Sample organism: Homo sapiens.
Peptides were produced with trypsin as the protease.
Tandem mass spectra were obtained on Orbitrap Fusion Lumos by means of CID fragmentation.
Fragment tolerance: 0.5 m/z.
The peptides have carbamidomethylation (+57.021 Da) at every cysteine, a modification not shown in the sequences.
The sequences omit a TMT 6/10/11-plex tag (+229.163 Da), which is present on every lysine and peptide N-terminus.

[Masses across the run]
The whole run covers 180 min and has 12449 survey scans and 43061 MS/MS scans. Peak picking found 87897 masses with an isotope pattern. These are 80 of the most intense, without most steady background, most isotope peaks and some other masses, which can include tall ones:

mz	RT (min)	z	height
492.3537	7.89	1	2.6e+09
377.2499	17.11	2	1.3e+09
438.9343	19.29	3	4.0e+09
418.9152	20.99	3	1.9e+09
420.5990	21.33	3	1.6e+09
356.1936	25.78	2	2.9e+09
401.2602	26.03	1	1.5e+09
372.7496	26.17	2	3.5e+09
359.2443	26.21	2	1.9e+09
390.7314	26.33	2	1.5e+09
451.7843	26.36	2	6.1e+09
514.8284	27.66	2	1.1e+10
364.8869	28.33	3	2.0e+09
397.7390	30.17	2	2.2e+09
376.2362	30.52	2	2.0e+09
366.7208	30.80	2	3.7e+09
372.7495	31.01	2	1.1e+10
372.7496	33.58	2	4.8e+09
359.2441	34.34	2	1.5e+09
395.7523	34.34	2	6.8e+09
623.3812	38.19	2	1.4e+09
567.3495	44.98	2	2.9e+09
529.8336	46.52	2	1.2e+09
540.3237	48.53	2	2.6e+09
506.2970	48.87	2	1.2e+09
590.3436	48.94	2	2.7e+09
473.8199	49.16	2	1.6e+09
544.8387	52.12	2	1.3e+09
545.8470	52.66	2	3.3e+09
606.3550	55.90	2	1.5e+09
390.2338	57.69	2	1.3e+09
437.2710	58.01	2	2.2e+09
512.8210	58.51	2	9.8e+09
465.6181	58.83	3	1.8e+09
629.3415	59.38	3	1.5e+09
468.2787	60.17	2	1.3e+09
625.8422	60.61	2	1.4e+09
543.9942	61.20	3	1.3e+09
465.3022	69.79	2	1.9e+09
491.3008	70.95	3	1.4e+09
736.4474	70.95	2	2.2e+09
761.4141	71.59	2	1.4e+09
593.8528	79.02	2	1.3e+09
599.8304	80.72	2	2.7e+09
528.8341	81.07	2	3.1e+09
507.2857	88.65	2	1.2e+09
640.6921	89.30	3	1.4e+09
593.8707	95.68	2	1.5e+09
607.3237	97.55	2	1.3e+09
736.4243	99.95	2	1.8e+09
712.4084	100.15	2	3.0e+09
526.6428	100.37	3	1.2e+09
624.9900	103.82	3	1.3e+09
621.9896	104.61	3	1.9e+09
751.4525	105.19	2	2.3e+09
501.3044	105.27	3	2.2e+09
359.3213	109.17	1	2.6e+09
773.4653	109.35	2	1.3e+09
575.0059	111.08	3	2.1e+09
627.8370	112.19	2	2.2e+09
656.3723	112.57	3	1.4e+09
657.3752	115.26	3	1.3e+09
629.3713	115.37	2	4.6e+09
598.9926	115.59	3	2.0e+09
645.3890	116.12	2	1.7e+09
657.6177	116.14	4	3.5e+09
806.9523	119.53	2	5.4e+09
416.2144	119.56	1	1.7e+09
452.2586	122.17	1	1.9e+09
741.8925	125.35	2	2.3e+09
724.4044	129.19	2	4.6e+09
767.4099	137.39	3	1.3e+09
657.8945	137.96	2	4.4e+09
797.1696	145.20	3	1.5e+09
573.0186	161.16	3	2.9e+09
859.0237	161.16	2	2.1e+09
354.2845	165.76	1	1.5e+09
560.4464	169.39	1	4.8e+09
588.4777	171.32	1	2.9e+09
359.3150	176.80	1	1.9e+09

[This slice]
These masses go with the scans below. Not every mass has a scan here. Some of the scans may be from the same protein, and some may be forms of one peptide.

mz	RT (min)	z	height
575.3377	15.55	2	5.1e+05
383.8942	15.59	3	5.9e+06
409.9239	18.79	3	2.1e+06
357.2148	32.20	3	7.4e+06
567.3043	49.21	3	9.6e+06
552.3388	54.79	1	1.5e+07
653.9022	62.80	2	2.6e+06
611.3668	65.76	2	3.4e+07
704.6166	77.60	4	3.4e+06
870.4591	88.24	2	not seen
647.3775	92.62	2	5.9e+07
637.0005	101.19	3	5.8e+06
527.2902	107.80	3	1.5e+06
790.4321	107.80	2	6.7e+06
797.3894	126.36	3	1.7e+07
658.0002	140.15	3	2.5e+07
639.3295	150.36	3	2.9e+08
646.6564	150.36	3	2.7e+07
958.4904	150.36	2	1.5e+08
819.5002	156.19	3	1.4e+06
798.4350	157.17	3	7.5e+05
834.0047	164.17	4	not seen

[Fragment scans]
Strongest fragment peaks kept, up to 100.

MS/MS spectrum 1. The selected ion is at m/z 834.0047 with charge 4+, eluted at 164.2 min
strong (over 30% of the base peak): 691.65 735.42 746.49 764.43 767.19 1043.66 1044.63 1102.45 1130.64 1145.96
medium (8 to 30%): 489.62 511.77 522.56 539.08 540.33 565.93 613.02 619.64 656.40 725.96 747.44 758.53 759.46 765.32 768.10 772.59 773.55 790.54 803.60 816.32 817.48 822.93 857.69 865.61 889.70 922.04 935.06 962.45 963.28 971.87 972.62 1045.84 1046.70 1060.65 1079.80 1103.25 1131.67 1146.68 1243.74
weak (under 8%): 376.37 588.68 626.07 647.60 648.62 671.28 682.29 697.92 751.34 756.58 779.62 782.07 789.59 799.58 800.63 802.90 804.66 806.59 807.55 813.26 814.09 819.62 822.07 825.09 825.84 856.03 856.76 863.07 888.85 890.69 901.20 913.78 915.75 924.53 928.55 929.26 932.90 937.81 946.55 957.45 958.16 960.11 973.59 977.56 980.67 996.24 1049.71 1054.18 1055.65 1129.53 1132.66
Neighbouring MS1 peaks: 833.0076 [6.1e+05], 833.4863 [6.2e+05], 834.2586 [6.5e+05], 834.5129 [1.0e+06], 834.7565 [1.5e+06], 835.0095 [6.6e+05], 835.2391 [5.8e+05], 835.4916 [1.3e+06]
Peaks accounted for: 746.49: y6 | 946.55: y8 +SI | 1043.66: y9 +P | 522.56: y9^2 | 1130.64: y10 +S | 565.93: y10^2 | 1243.74: y11 +I | 901.20: y16^2 | 1079.80: y17^2 +K | 977.56: b7 | 767.19: b10^2 +VVK | 1102.45: b16^2 | 1145.96: b17^2 +S | 747.44: y6 13C | 1044.63: y9 13C | 1131.67: y10 13C
Best hit: DYVISLGVVKPLLSFISPSIPITFLR, 0.90
Source protein: Importin subunit alpha-3 (KPNA4, O00629) (or a close relative)

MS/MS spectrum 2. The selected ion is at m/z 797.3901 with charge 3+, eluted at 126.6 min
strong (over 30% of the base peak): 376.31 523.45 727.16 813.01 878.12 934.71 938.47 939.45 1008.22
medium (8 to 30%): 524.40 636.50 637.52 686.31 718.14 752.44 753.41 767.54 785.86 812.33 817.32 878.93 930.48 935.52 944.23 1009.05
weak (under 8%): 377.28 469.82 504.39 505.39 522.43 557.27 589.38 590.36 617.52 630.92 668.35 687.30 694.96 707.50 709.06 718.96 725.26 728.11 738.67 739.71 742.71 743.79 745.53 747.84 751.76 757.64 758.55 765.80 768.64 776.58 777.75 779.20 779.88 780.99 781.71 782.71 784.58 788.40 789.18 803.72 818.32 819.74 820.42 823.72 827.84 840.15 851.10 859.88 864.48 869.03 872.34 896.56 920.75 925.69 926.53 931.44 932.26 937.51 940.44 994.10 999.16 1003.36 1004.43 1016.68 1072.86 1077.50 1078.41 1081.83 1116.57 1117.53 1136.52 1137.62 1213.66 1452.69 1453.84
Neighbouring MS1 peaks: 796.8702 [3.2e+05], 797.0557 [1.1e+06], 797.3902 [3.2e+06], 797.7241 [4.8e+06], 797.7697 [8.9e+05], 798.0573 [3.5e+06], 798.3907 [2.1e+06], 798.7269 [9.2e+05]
Peaks accounted for: 376.31: y1 +K | 523.45: y2 +F | 636.50: y3 +L | 767.54: y4 +M | 896.56: y5 +E | 1452.69: y10 | 727.16: y10^2 | 589.38: b3 +CAQ | 752.44: b4 +Y | 938.47: b5 +W | 1136.52: b7 +PT | 812.33: b11^2 | 878.12: b12^2 +M | 934.71: b13^2 +L | 1008.22: b14^2 +F | 718.14: y10-H2O^2 | 377.28: y1 13C | 524.40: y2 13C | 590.36: b3 13C | 637.52: y3 13C | 753.41: b4 13C | 768.64: y4 13C | 939.45: b5 13C | 1137.62: b7 13C
Best hit: CAQYWPTDDQEMLFK, 0.99
Source protein: Tyrosine-protein phosphatase non-receptor type 2 (PTPN2, P17706)

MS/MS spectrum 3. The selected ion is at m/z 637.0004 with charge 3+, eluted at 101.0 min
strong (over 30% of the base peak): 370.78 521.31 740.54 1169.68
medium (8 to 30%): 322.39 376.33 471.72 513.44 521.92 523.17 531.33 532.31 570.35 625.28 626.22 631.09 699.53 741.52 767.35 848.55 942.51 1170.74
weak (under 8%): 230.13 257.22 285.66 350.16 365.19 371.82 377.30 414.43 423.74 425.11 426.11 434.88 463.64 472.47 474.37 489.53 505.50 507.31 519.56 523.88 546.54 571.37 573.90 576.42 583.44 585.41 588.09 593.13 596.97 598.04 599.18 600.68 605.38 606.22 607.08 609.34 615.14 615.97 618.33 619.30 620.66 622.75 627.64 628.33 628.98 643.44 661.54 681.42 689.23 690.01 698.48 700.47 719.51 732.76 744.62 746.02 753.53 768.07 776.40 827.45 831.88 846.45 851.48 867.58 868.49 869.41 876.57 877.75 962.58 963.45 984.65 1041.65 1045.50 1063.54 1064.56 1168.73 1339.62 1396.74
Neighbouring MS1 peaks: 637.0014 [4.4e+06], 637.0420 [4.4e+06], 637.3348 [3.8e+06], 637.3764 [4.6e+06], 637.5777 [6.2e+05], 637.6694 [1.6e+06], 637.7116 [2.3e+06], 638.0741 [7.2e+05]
Peaks accounted for: 376.33: y1 +K | 513.44: y2 +H | 570.35: y3 +G | 699.53: y4 +E | 474.37: y6^2 +TF | 531.33: y7^2 +N | 505.50: b3 +SMG | 719.51: b5 +TL | 848.55: b6 +E | 962.58: b7 +N | 1063.54: b8 +T | 532.31: b8^2 | 1396.74: b11 +FEG | 767.35: b12^2 +H | 631.09: parent-H2O^3 | 377.30: y1 13C | 571.37: y3 13C | 700.47: y4 13C | 1064.56: b8 13C
Best hit: SMGTLENTFEGHK, 0.99
Source protein: Mis18-binding protein 1 (MIS18BP1, Q6P0N0)

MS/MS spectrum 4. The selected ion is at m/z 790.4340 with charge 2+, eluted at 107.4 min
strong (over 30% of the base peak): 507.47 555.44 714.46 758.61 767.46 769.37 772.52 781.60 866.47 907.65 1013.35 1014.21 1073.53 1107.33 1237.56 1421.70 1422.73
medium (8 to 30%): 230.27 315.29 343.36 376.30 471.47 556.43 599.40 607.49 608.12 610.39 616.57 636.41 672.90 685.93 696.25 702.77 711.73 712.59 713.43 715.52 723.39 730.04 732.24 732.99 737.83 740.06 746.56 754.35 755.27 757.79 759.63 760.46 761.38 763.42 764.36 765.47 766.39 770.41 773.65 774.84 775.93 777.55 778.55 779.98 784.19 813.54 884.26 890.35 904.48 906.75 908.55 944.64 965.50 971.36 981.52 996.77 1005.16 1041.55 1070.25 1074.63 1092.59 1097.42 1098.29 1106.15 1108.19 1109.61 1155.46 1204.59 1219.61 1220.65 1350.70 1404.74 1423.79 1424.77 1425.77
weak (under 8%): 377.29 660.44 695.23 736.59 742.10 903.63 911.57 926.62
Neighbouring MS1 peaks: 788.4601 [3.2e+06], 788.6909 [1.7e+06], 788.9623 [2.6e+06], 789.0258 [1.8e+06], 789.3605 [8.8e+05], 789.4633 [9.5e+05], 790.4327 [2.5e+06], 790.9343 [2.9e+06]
Peaks accounted for: 376.30: y1 +K | 507.47: y2 +M | 636.41: y3 +E | 767.46: y4 +M | 866.47: y5 +V | 981.52: y6 +D | 1109.61: y7 +Q | 555.44: y7^2 | 1237.56: y8 +Q | 343.36: b1 +L | 471.47: b2 +Q | 599.40: b3 +Q | 714.46: b4 +D | 813.54: b5 +V | 944.64: b6 +M | 1073.53: b7 +E | 1204.59: b8 +M | 1092.59: y7-NH3 | 1219.61: y8-H2O | 1220.65: y8-NH3 | 926.62: b6-H2O | 315.29: a1 | 781.60: parent-H2O^2 | 377.29: y1 13C | 715.52: b4 13C | 1074.63: b7 13C
Best hit: LQQDVMEMK, 0.99
Source protein: Kinesin-like protein KIF21A (KIF21A, Q7Z4S6)

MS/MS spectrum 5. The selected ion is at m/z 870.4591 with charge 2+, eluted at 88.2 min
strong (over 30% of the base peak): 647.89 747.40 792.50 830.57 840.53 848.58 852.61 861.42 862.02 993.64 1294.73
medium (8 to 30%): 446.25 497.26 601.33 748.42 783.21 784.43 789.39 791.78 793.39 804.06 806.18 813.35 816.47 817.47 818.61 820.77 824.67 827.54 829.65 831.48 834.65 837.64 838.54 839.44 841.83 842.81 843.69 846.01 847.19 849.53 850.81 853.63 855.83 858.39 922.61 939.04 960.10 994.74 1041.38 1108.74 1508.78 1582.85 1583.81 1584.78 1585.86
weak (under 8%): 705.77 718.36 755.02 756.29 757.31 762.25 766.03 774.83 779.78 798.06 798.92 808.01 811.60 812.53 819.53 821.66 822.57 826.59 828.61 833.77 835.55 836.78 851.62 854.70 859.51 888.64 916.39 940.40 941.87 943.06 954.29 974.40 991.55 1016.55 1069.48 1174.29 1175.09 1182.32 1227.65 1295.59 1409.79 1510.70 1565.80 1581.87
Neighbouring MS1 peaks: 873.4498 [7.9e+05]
Peaks accounted for: 718.36: y4 | 922.61: y6 +GF | 993.64: y7 +A | 497.26: y7^2 | 1108.74: y8 +D | 1294.73: y9 +W | 647.89: y9^2 | 1409.79: y10 +D | 446.25: b2 +TD | 747.40: b4 +WD | 1508.78: b9 | 1565.80: b10 +G | 848.58: y5-NH3 | 861.42: parent-H2O^2 | 748.42: b4 13C | 849.53: y5-NH3 13C | 994.74: y7 13C | 1295.59: y9 13C
Best hit: TDWDAGFKEGR, 0.99
Source protein: Nuclear cap-binding protein subunit 2 (NCBP2, P52298)

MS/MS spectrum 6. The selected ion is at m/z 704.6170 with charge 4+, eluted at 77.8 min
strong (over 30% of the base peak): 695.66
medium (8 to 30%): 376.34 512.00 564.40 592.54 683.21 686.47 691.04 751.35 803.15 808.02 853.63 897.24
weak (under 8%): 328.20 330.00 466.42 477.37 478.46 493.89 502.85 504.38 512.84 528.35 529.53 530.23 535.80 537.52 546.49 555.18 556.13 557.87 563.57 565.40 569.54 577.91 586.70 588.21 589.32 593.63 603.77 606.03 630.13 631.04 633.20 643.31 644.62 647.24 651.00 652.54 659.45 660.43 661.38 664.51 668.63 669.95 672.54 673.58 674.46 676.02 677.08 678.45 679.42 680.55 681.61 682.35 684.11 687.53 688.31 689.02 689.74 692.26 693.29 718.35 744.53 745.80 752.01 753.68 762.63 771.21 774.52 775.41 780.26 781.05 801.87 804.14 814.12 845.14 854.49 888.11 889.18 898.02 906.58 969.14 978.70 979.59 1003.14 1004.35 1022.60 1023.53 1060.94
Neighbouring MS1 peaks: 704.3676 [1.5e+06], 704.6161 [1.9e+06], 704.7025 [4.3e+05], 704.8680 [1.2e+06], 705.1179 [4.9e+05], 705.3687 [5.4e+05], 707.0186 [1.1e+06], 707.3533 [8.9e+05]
Peaks accounted for: none made
Best hit: not identified

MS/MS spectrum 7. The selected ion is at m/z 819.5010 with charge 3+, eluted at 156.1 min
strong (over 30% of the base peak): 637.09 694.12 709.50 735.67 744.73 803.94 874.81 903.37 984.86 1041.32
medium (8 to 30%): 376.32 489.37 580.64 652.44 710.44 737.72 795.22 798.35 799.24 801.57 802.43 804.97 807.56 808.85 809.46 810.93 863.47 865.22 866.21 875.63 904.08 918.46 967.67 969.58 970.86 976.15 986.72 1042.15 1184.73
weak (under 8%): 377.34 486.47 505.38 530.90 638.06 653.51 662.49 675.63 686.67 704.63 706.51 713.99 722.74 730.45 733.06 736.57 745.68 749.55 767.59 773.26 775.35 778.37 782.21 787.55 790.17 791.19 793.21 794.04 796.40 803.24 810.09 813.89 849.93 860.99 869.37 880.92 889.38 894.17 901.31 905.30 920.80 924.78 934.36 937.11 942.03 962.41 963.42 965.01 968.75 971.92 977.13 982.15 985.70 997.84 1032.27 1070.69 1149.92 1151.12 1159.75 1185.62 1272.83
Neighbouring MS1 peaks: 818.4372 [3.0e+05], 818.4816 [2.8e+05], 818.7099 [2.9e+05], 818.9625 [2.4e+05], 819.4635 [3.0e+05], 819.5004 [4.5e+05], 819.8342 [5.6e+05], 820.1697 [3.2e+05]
Peaks accounted for: 376.32: y1 +K | 489.37: y2 +L | 652.44: y3 +Y | 709.50: y4 +G | 969.58: y6 +FL | 1070.69: y7 +T | 1184.73: y8 +N | 787.55: b3 +KVT | 1159.75: b6 +SWV | 580.64: b6^2 | 1272.83: b7 +L | 637.09: b7^2 | 694.12: b8^2 +N | 744.73: b9^2 +T | 874.81: b11^2 +FL | 903.37: b12^2 +G | 984.86: b13^2 +Y | 1041.32: b14^2 +L | 735.67: b9-H2O^2 | 377.34: y1 13C | 653.51: y3 13C | 710.44: y4 13C | 1185.62: y8 13C
Best hit: KVTSWVLNTFLGYLK, 0.99
Source protein: Glutamyl-tRNA(Gln) amidotransferase subunit B, mitochondrial (GATB, O75879)

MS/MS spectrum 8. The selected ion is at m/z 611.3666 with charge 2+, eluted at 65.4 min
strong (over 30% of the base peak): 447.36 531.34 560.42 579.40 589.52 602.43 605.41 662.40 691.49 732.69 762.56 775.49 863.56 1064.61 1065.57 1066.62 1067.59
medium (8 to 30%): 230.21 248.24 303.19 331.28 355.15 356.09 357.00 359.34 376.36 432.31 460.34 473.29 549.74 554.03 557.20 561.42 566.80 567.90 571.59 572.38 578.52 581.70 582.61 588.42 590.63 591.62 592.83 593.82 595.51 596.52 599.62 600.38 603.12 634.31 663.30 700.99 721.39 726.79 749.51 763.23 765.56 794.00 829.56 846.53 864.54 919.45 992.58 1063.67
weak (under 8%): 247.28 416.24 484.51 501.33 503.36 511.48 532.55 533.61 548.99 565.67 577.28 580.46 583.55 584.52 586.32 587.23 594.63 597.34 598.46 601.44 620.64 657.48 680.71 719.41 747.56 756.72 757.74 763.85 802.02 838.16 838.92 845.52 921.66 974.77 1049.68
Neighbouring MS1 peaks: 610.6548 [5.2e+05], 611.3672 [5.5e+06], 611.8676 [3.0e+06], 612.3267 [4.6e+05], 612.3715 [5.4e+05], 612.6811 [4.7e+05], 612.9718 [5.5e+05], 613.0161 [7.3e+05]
Peaks accounted for: 376.36: y1 +K | 447.36: y2 +A | 560.42: y3 +I | 691.49: y4 +M | 762.56: y5 +A | 863.56: y6 +T | 460.34: b2 +ET | 531.34: b3 +A | 662.40: b4 +M | 775.49: b5 +I | 846.53: b6 +A | 845.52: y6-H2O | 331.28: a1 | 432.31: a2 | 503.36: a3 | 359.34: b1 or y1-NH3 | 602.43: parent-H2O^2 | 561.42: y3 13C | 663.30: b4 13C | 864.54: y6 13C
Best hit: ETAMIAK, 0.99
Source protein: Striatin (STRN, O43815)

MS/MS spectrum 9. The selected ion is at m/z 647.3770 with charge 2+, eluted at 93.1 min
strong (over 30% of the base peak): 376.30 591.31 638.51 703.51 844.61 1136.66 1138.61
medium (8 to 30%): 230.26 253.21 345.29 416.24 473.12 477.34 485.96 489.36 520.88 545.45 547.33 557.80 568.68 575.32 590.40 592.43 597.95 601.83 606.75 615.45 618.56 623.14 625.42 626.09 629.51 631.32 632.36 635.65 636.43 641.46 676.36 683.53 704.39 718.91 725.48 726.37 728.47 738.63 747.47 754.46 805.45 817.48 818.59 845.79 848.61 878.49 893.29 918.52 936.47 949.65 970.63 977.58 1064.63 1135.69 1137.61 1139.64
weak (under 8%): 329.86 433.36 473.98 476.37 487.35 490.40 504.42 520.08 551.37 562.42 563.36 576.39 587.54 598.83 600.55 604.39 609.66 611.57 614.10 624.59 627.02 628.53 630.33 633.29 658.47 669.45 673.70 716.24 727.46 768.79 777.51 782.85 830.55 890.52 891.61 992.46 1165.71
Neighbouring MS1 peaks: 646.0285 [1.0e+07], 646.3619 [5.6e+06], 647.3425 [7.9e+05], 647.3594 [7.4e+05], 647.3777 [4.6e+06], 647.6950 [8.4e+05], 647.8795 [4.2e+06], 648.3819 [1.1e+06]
Peaks accounted for: 376.30: y1 +K | 477.34: y2 +T | 590.40: y3 +I | 703.51: y4 +I | 949.65: y6 +MD | 345.29: b1 +D | 476.37: b2 +M | 591.31: b3 +D | 817.48: b5 +II | 918.52: b6 +T | 563.36: a3 | 676.36: a4 | 890.52: a6 | 638.51: parent-H2O^2 | 592.43: b3 13C
Best hit: DMDIITK, 0.90
Source protein: Pre-mRNA-splicing factor 18 (PRPF18, Q99633)

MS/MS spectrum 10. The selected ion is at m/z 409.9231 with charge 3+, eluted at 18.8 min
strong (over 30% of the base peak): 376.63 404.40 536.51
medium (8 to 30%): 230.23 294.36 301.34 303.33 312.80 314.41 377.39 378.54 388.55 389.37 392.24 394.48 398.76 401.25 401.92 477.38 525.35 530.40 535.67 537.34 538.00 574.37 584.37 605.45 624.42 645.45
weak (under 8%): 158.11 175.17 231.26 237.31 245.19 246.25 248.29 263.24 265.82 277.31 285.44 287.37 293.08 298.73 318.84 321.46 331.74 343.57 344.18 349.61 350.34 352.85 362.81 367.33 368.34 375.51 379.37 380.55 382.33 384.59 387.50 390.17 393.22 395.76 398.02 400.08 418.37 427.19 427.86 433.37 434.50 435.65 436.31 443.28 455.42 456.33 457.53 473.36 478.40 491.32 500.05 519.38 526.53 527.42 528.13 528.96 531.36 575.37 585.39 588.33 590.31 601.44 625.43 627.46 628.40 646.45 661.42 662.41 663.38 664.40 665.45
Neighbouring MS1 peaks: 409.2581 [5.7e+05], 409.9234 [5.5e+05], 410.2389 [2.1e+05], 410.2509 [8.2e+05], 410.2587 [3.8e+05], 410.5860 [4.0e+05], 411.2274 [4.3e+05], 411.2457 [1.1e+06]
Peaks accounted for: 376.63: y1 +K | 433.37: y2 +G | 530.40: y3 +P | 627.46: y4 +P | 314.41: y4^2 | 378.54: y5^2 +Q | 473.36: b2 +RS | 601.44: b3 +Q | 301.34: b3^2 | 584.37: b3-NH3 | 389.37: b5-H2O^2 | 434.50: y2 13C | 628.40: y4 13C
Best hit: RSQPPGK, 0.35; else other, 0.65
Source protein: BUD13 homolog (BUD13, Q9BRD0), if the peptide is right

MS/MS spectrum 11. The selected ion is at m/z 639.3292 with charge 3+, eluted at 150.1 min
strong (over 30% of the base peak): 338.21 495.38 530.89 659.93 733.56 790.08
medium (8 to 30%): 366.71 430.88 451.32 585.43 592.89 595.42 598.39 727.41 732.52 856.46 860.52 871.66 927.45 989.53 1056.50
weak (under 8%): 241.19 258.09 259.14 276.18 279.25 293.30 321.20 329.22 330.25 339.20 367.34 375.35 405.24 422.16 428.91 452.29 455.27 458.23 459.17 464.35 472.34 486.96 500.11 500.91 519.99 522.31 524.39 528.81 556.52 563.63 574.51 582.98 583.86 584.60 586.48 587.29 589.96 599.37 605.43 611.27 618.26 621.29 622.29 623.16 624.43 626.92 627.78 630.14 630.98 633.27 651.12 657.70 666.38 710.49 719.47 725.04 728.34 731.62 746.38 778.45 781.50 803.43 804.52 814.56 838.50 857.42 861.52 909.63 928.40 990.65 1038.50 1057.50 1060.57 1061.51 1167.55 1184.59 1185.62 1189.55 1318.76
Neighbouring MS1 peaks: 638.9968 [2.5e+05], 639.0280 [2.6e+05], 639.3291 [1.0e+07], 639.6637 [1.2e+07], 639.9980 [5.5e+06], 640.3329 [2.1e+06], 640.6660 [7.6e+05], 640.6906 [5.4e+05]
Peaks accounted for: 338.21: y2 +YR | 451.32: y3 +L | 598.39: y4 +F | 727.41: y5 +E | 856.46: y6 +E | 428.91: y6^2 | 927.45: y7 +A | 464.35: y7^2 | 1056.50: y8 +E | 528.81: y8^2 | 1184.59: y9 +Q | 592.89: y9^2 | 666.38: y10^2 +F | 472.34: b2 +QN | 585.43: b3 +L | 732.52: b4 +F | 366.71: b4^2 | 860.52: b5 +Q | 430.88: b5^2 | 989.53: b6 +E | 495.38: b6^2 | 1060.57: b7 +A | 530.89: b7^2 | 595.42: b8^2 +E | 659.93: b9^2 +E | 733.56: b10^2 +F | 790.08: b11^2 +L | 871.66: b12^2 +Y | 583.86: y9-H2O^2 | 330.25: a1 | 452.29: y3 13C | 599.37: y4 13C | 728.34: y5 13C | 857.42: y6 13C | 861.52: b5 13C | 928.40: y7 13C | 990.65: b6 13C | 1057.50: y8 13C | 1061.51: b7 13C | 1185.62: y9 13C
Best hit: QNLFQEAEEFLYR, 0.99
Source protein: Proteasome activator complex subunit 2 (PSME2, Q9UL46)

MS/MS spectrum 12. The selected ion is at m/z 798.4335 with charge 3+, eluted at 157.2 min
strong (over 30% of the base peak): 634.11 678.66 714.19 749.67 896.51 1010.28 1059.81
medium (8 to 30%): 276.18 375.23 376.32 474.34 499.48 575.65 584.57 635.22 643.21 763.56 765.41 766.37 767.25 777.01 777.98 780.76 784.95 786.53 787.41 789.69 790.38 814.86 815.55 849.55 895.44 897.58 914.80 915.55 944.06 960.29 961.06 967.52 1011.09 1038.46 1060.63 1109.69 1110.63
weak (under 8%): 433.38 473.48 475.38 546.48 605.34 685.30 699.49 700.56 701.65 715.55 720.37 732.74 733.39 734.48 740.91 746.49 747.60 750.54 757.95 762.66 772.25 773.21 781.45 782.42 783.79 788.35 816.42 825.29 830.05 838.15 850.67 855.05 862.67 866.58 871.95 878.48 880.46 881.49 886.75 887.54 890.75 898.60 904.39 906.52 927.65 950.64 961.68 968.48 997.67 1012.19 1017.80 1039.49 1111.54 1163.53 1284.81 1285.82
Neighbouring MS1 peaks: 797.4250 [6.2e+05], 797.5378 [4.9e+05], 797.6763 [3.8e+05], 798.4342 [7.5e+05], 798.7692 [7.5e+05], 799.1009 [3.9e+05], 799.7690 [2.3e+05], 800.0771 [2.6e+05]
Peaks accounted for: 276.18: y2 +TR | 375.23: y3 +V | 474.34: y4 +V | 605.34: y5 +M | 765.41: y6 +C | 896.51: y7 +M | 967.52: y8 +A | 1038.46: y9 +A | 1109.69: y10 +A | 734.48: y14^2 | 699.49: b5 | 997.67: b8 +LNA | 1284.81: b11 +STV | 643.21: b11^2 | 678.66: b12^2 +A | 714.19: b13^2 +A | 749.67: b14^2 +A | 814.86: b15^2 +M | 1010.28: b18^2 +CMV | 1059.81: b19^2 +V | 878.48: y7-H2O | 584.57: b10-H2O^2 | 634.11: b11-H2O^2 | 499.48: b3 or b8^2 | 895.44: b16^2 or y17-H2O^2 | 475.38: y4 13C | 766.37: y6 13C | 897.58: y7 13C | 968.48: y8 13C | 1039.49: y9 13C | 1285.82: b11 13C
Best hit: VLGSILNASTVAAAMCMVVTR, 0.99
Source protein: RNA-binding protein RO60 (RO60, P10155)

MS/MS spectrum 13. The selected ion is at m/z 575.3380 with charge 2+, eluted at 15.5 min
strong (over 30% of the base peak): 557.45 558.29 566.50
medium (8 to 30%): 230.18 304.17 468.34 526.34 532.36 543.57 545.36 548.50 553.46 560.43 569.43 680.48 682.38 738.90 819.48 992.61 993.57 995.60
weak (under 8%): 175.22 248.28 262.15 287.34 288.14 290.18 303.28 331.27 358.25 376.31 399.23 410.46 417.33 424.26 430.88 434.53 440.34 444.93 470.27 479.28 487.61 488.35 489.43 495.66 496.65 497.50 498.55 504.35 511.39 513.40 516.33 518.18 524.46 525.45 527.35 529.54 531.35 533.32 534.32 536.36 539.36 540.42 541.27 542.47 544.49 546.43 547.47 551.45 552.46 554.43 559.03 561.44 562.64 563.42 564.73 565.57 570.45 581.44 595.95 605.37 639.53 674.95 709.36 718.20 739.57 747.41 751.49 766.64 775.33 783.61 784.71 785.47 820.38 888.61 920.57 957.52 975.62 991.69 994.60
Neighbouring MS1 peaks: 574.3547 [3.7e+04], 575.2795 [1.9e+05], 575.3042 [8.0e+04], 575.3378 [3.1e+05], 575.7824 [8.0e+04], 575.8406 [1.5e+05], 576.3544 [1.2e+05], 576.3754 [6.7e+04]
Peaks accounted for: 175.22: y1 +R | 262.15: y2 +S | 399.23: y3 +H | 470.27: y4 +A | 569.43: y5 +V | 682.38: y6 +L | 819.48: y7 +H | 331.27: b1 +T | 468.34: b2 +H | 581.44: b3 +L | 680.48: b4 +V | 751.49: b5 +A | 888.61: b6 +H | 975.62: b7 +S | 551.45: y5-H2O | 563.42: b3-H2O | 957.52: b7-H2O | 303.28: a1 | 553.46: a3 | 566.50: parent-H2O^2 | 570.45: y5 13C | 820.38: y7 13C
Best hit: THLVAHSR, 0.99
Source protein: DNA-binding protein REPIN1 (REPIN1, Q9BWE0)

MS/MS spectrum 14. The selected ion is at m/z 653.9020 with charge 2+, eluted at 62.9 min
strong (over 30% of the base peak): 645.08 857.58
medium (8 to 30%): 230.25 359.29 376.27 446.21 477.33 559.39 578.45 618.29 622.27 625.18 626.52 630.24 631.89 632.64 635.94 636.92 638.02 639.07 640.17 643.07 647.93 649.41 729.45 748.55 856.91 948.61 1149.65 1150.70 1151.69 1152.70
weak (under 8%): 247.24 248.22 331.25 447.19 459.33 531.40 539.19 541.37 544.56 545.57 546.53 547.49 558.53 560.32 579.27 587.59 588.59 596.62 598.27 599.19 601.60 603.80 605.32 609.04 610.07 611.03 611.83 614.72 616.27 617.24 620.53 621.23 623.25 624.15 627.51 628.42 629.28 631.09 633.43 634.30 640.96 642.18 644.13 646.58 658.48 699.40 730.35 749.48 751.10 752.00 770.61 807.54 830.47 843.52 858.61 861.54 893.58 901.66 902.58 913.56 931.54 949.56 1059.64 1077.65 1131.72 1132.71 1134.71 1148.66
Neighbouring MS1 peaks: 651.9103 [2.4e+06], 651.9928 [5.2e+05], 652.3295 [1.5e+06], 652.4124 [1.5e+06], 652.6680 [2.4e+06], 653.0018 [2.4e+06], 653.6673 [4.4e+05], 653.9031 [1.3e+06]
Peaks accounted for: 376.27: y1 +K | 477.33: y2 +T | 578.45: y3 +T | 649.41: y4 +A | 748.55: y5 +V | 861.54: y6 +I | 948.61: y7 +S | 446.21: b2 +ES | 559.39: b3 +I | 658.48: b4 +V | 729.45: b5 +A | 830.47: b6 +T | 459.33: y2-H2O | 843.52: y6-H2O | 541.37: b3-H2O | 913.56: b7-H2O | 331.25: a1 | 531.40: a3 | 359.29: b1 or y1-NH3 | 645.08: parent-H2O^2 | 447.19: b2 13C | 579.27: y3 13C | 730.35: b5 13C | 749.48: y5 13C | 949.56: y7 13C
Best hit: ESIVATTK, 0.99
Source protein: Mis18-binding protein 1 (MIS18BP1, Q6P0N0)

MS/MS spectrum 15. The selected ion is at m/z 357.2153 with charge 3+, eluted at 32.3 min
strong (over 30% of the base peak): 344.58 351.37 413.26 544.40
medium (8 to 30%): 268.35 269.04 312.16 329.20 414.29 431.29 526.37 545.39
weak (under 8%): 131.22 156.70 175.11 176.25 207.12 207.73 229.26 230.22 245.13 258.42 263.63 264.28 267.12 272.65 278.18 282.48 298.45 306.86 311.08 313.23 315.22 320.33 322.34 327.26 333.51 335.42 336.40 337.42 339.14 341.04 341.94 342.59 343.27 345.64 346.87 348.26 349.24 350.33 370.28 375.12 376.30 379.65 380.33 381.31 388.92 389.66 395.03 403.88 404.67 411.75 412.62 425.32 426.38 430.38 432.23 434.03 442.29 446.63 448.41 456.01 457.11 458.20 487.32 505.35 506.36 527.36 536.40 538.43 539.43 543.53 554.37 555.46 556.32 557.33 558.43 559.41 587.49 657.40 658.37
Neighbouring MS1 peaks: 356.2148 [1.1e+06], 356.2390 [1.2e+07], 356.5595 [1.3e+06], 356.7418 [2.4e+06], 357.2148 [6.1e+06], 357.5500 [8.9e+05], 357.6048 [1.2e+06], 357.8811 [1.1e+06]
Peaks accounted for: 175.11: y1 +R | 312.16: y2 +H | 413.26: y3 +T | 526.37: y4 +I | 431.29: b2 +SN | 544.40: b3 +L | 657.40: b4 +I | 329.20: b4^2 | 448.41: b6^2 +TH | 351.37: parent-H2O^3 | 432.23: b2 13C | 527.36: y4 13C | 545.39: b3 13C | 658.37: b4 13C
Best hit: SNLITHR, 0.99
Source protein: DNA-binding protein REPIN1 (REPIN1, Q9BWE0)

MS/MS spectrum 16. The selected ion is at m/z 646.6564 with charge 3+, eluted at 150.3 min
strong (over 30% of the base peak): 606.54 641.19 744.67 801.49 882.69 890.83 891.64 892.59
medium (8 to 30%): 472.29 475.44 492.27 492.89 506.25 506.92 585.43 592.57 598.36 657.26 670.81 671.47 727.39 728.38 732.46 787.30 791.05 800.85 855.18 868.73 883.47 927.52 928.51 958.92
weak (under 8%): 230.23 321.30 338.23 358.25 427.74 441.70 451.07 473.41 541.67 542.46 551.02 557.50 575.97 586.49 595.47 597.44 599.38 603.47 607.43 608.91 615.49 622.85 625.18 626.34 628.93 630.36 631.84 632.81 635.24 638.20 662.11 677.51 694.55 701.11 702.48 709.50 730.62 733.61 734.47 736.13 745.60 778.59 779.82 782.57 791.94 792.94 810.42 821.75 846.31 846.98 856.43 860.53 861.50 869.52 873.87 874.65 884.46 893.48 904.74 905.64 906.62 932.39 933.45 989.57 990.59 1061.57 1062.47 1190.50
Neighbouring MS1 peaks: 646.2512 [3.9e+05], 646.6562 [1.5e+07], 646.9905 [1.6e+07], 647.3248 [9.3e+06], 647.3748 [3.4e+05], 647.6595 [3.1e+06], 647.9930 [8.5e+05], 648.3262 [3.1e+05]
Peaks accounted for: 338.23: y2 +YR | 598.36: y4 +FL | 727.39: y5 +E | 856.43: y6 +E | 927.52: y7 +A | 677.51: y10^2 +FQE(na) | 791.05: y12^2 +NL | 358.25: b1 +Q | 472.29: b2 +N | 585.43: b3 +L | 732.46: b4 +F | 860.53: b5 +Q | 506.25: b6^2 +E(na) | 606.54: b8^2 +AE | 670.81: b9^2 +E | 744.67: b10^2 +F | 800.85: b11^2 +L | 882.69: b12^2 +Y | 473.41: b2 13C | 586.49: b3 13C | 599.38: y4 13C | 728.38: y5 13C | 733.61: b4 13C | 928.51: y7 13C
Best hit: QNLFQEAEEFLYR plus a sodium ion in place of a proton (+21.982 Da), site not determined, 0.40; else other, 0.60
Source protein: Proteasome activator complex subunit 2 (PSME2, Q9UL46), if the peptide is right

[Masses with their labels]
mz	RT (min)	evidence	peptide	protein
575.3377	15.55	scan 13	THLVAHSR	REPIN1
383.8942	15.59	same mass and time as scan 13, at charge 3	THLVAHSR	REPIN1
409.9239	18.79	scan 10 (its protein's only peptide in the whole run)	RSQPPGK (only a guess)	BUD13, if the peptide is right (rests on one peptide)
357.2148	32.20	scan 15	SNLITHR	REPIN1
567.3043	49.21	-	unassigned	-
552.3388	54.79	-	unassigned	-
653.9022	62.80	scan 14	ESIVATTK	MIS18BP1
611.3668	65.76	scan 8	ETAMIAK	STRN
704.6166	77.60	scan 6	unassigned	-
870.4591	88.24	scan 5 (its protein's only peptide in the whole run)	TDWDAGFKEGR	NCBP2 (rests on one peptide)
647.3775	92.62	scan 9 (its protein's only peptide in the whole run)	DMDIITK	PRPF18 (rests on one peptide)
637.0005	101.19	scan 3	SMGTLENTFEGHK	MIS18BP1
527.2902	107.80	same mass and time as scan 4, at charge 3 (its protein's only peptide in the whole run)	LQQDVMEMK	KIF21A (rests on one peptide)
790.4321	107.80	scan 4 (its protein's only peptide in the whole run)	LQQDVMEMK	KIF21A (rests on one peptide)
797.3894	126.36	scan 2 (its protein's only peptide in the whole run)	CAQYWPTDDQEMLFK	PTPN2 (rests on one peptide)
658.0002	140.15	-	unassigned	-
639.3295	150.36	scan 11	QNLFQEAEEFLYR	PSME2
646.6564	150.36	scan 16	QNLFQEAEEFLYR with a sodium ion in place of a proton (+21.982 Da); the site is not settled (only a guess)	PSME2, if the peptide is right
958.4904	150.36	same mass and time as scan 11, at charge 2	QNLFQEAEEFLYR	PSME2
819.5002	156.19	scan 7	KVTSWVLNTFLGYLK	GATB
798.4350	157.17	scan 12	VLGSILNASTVAAAMCMVVTR	RO60
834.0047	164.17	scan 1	DYVISLGVVKPLLSFISPSIPITFLR	KPNA4 (or a close relative)

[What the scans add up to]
- Scans 3 and 14: 2 peptides of Mis18-binding protein 1 (MIS18BP1, Q6P0N0). These scans cover residues 255-262 and 695-707 of its 1132 residues.
- Scans 13 and 15: 2 peptides of DNA-binding protein REPIN1 (REPIN1, Q9BWE0). These scans cover residues 416-423 and 528-534 of its 567 residues.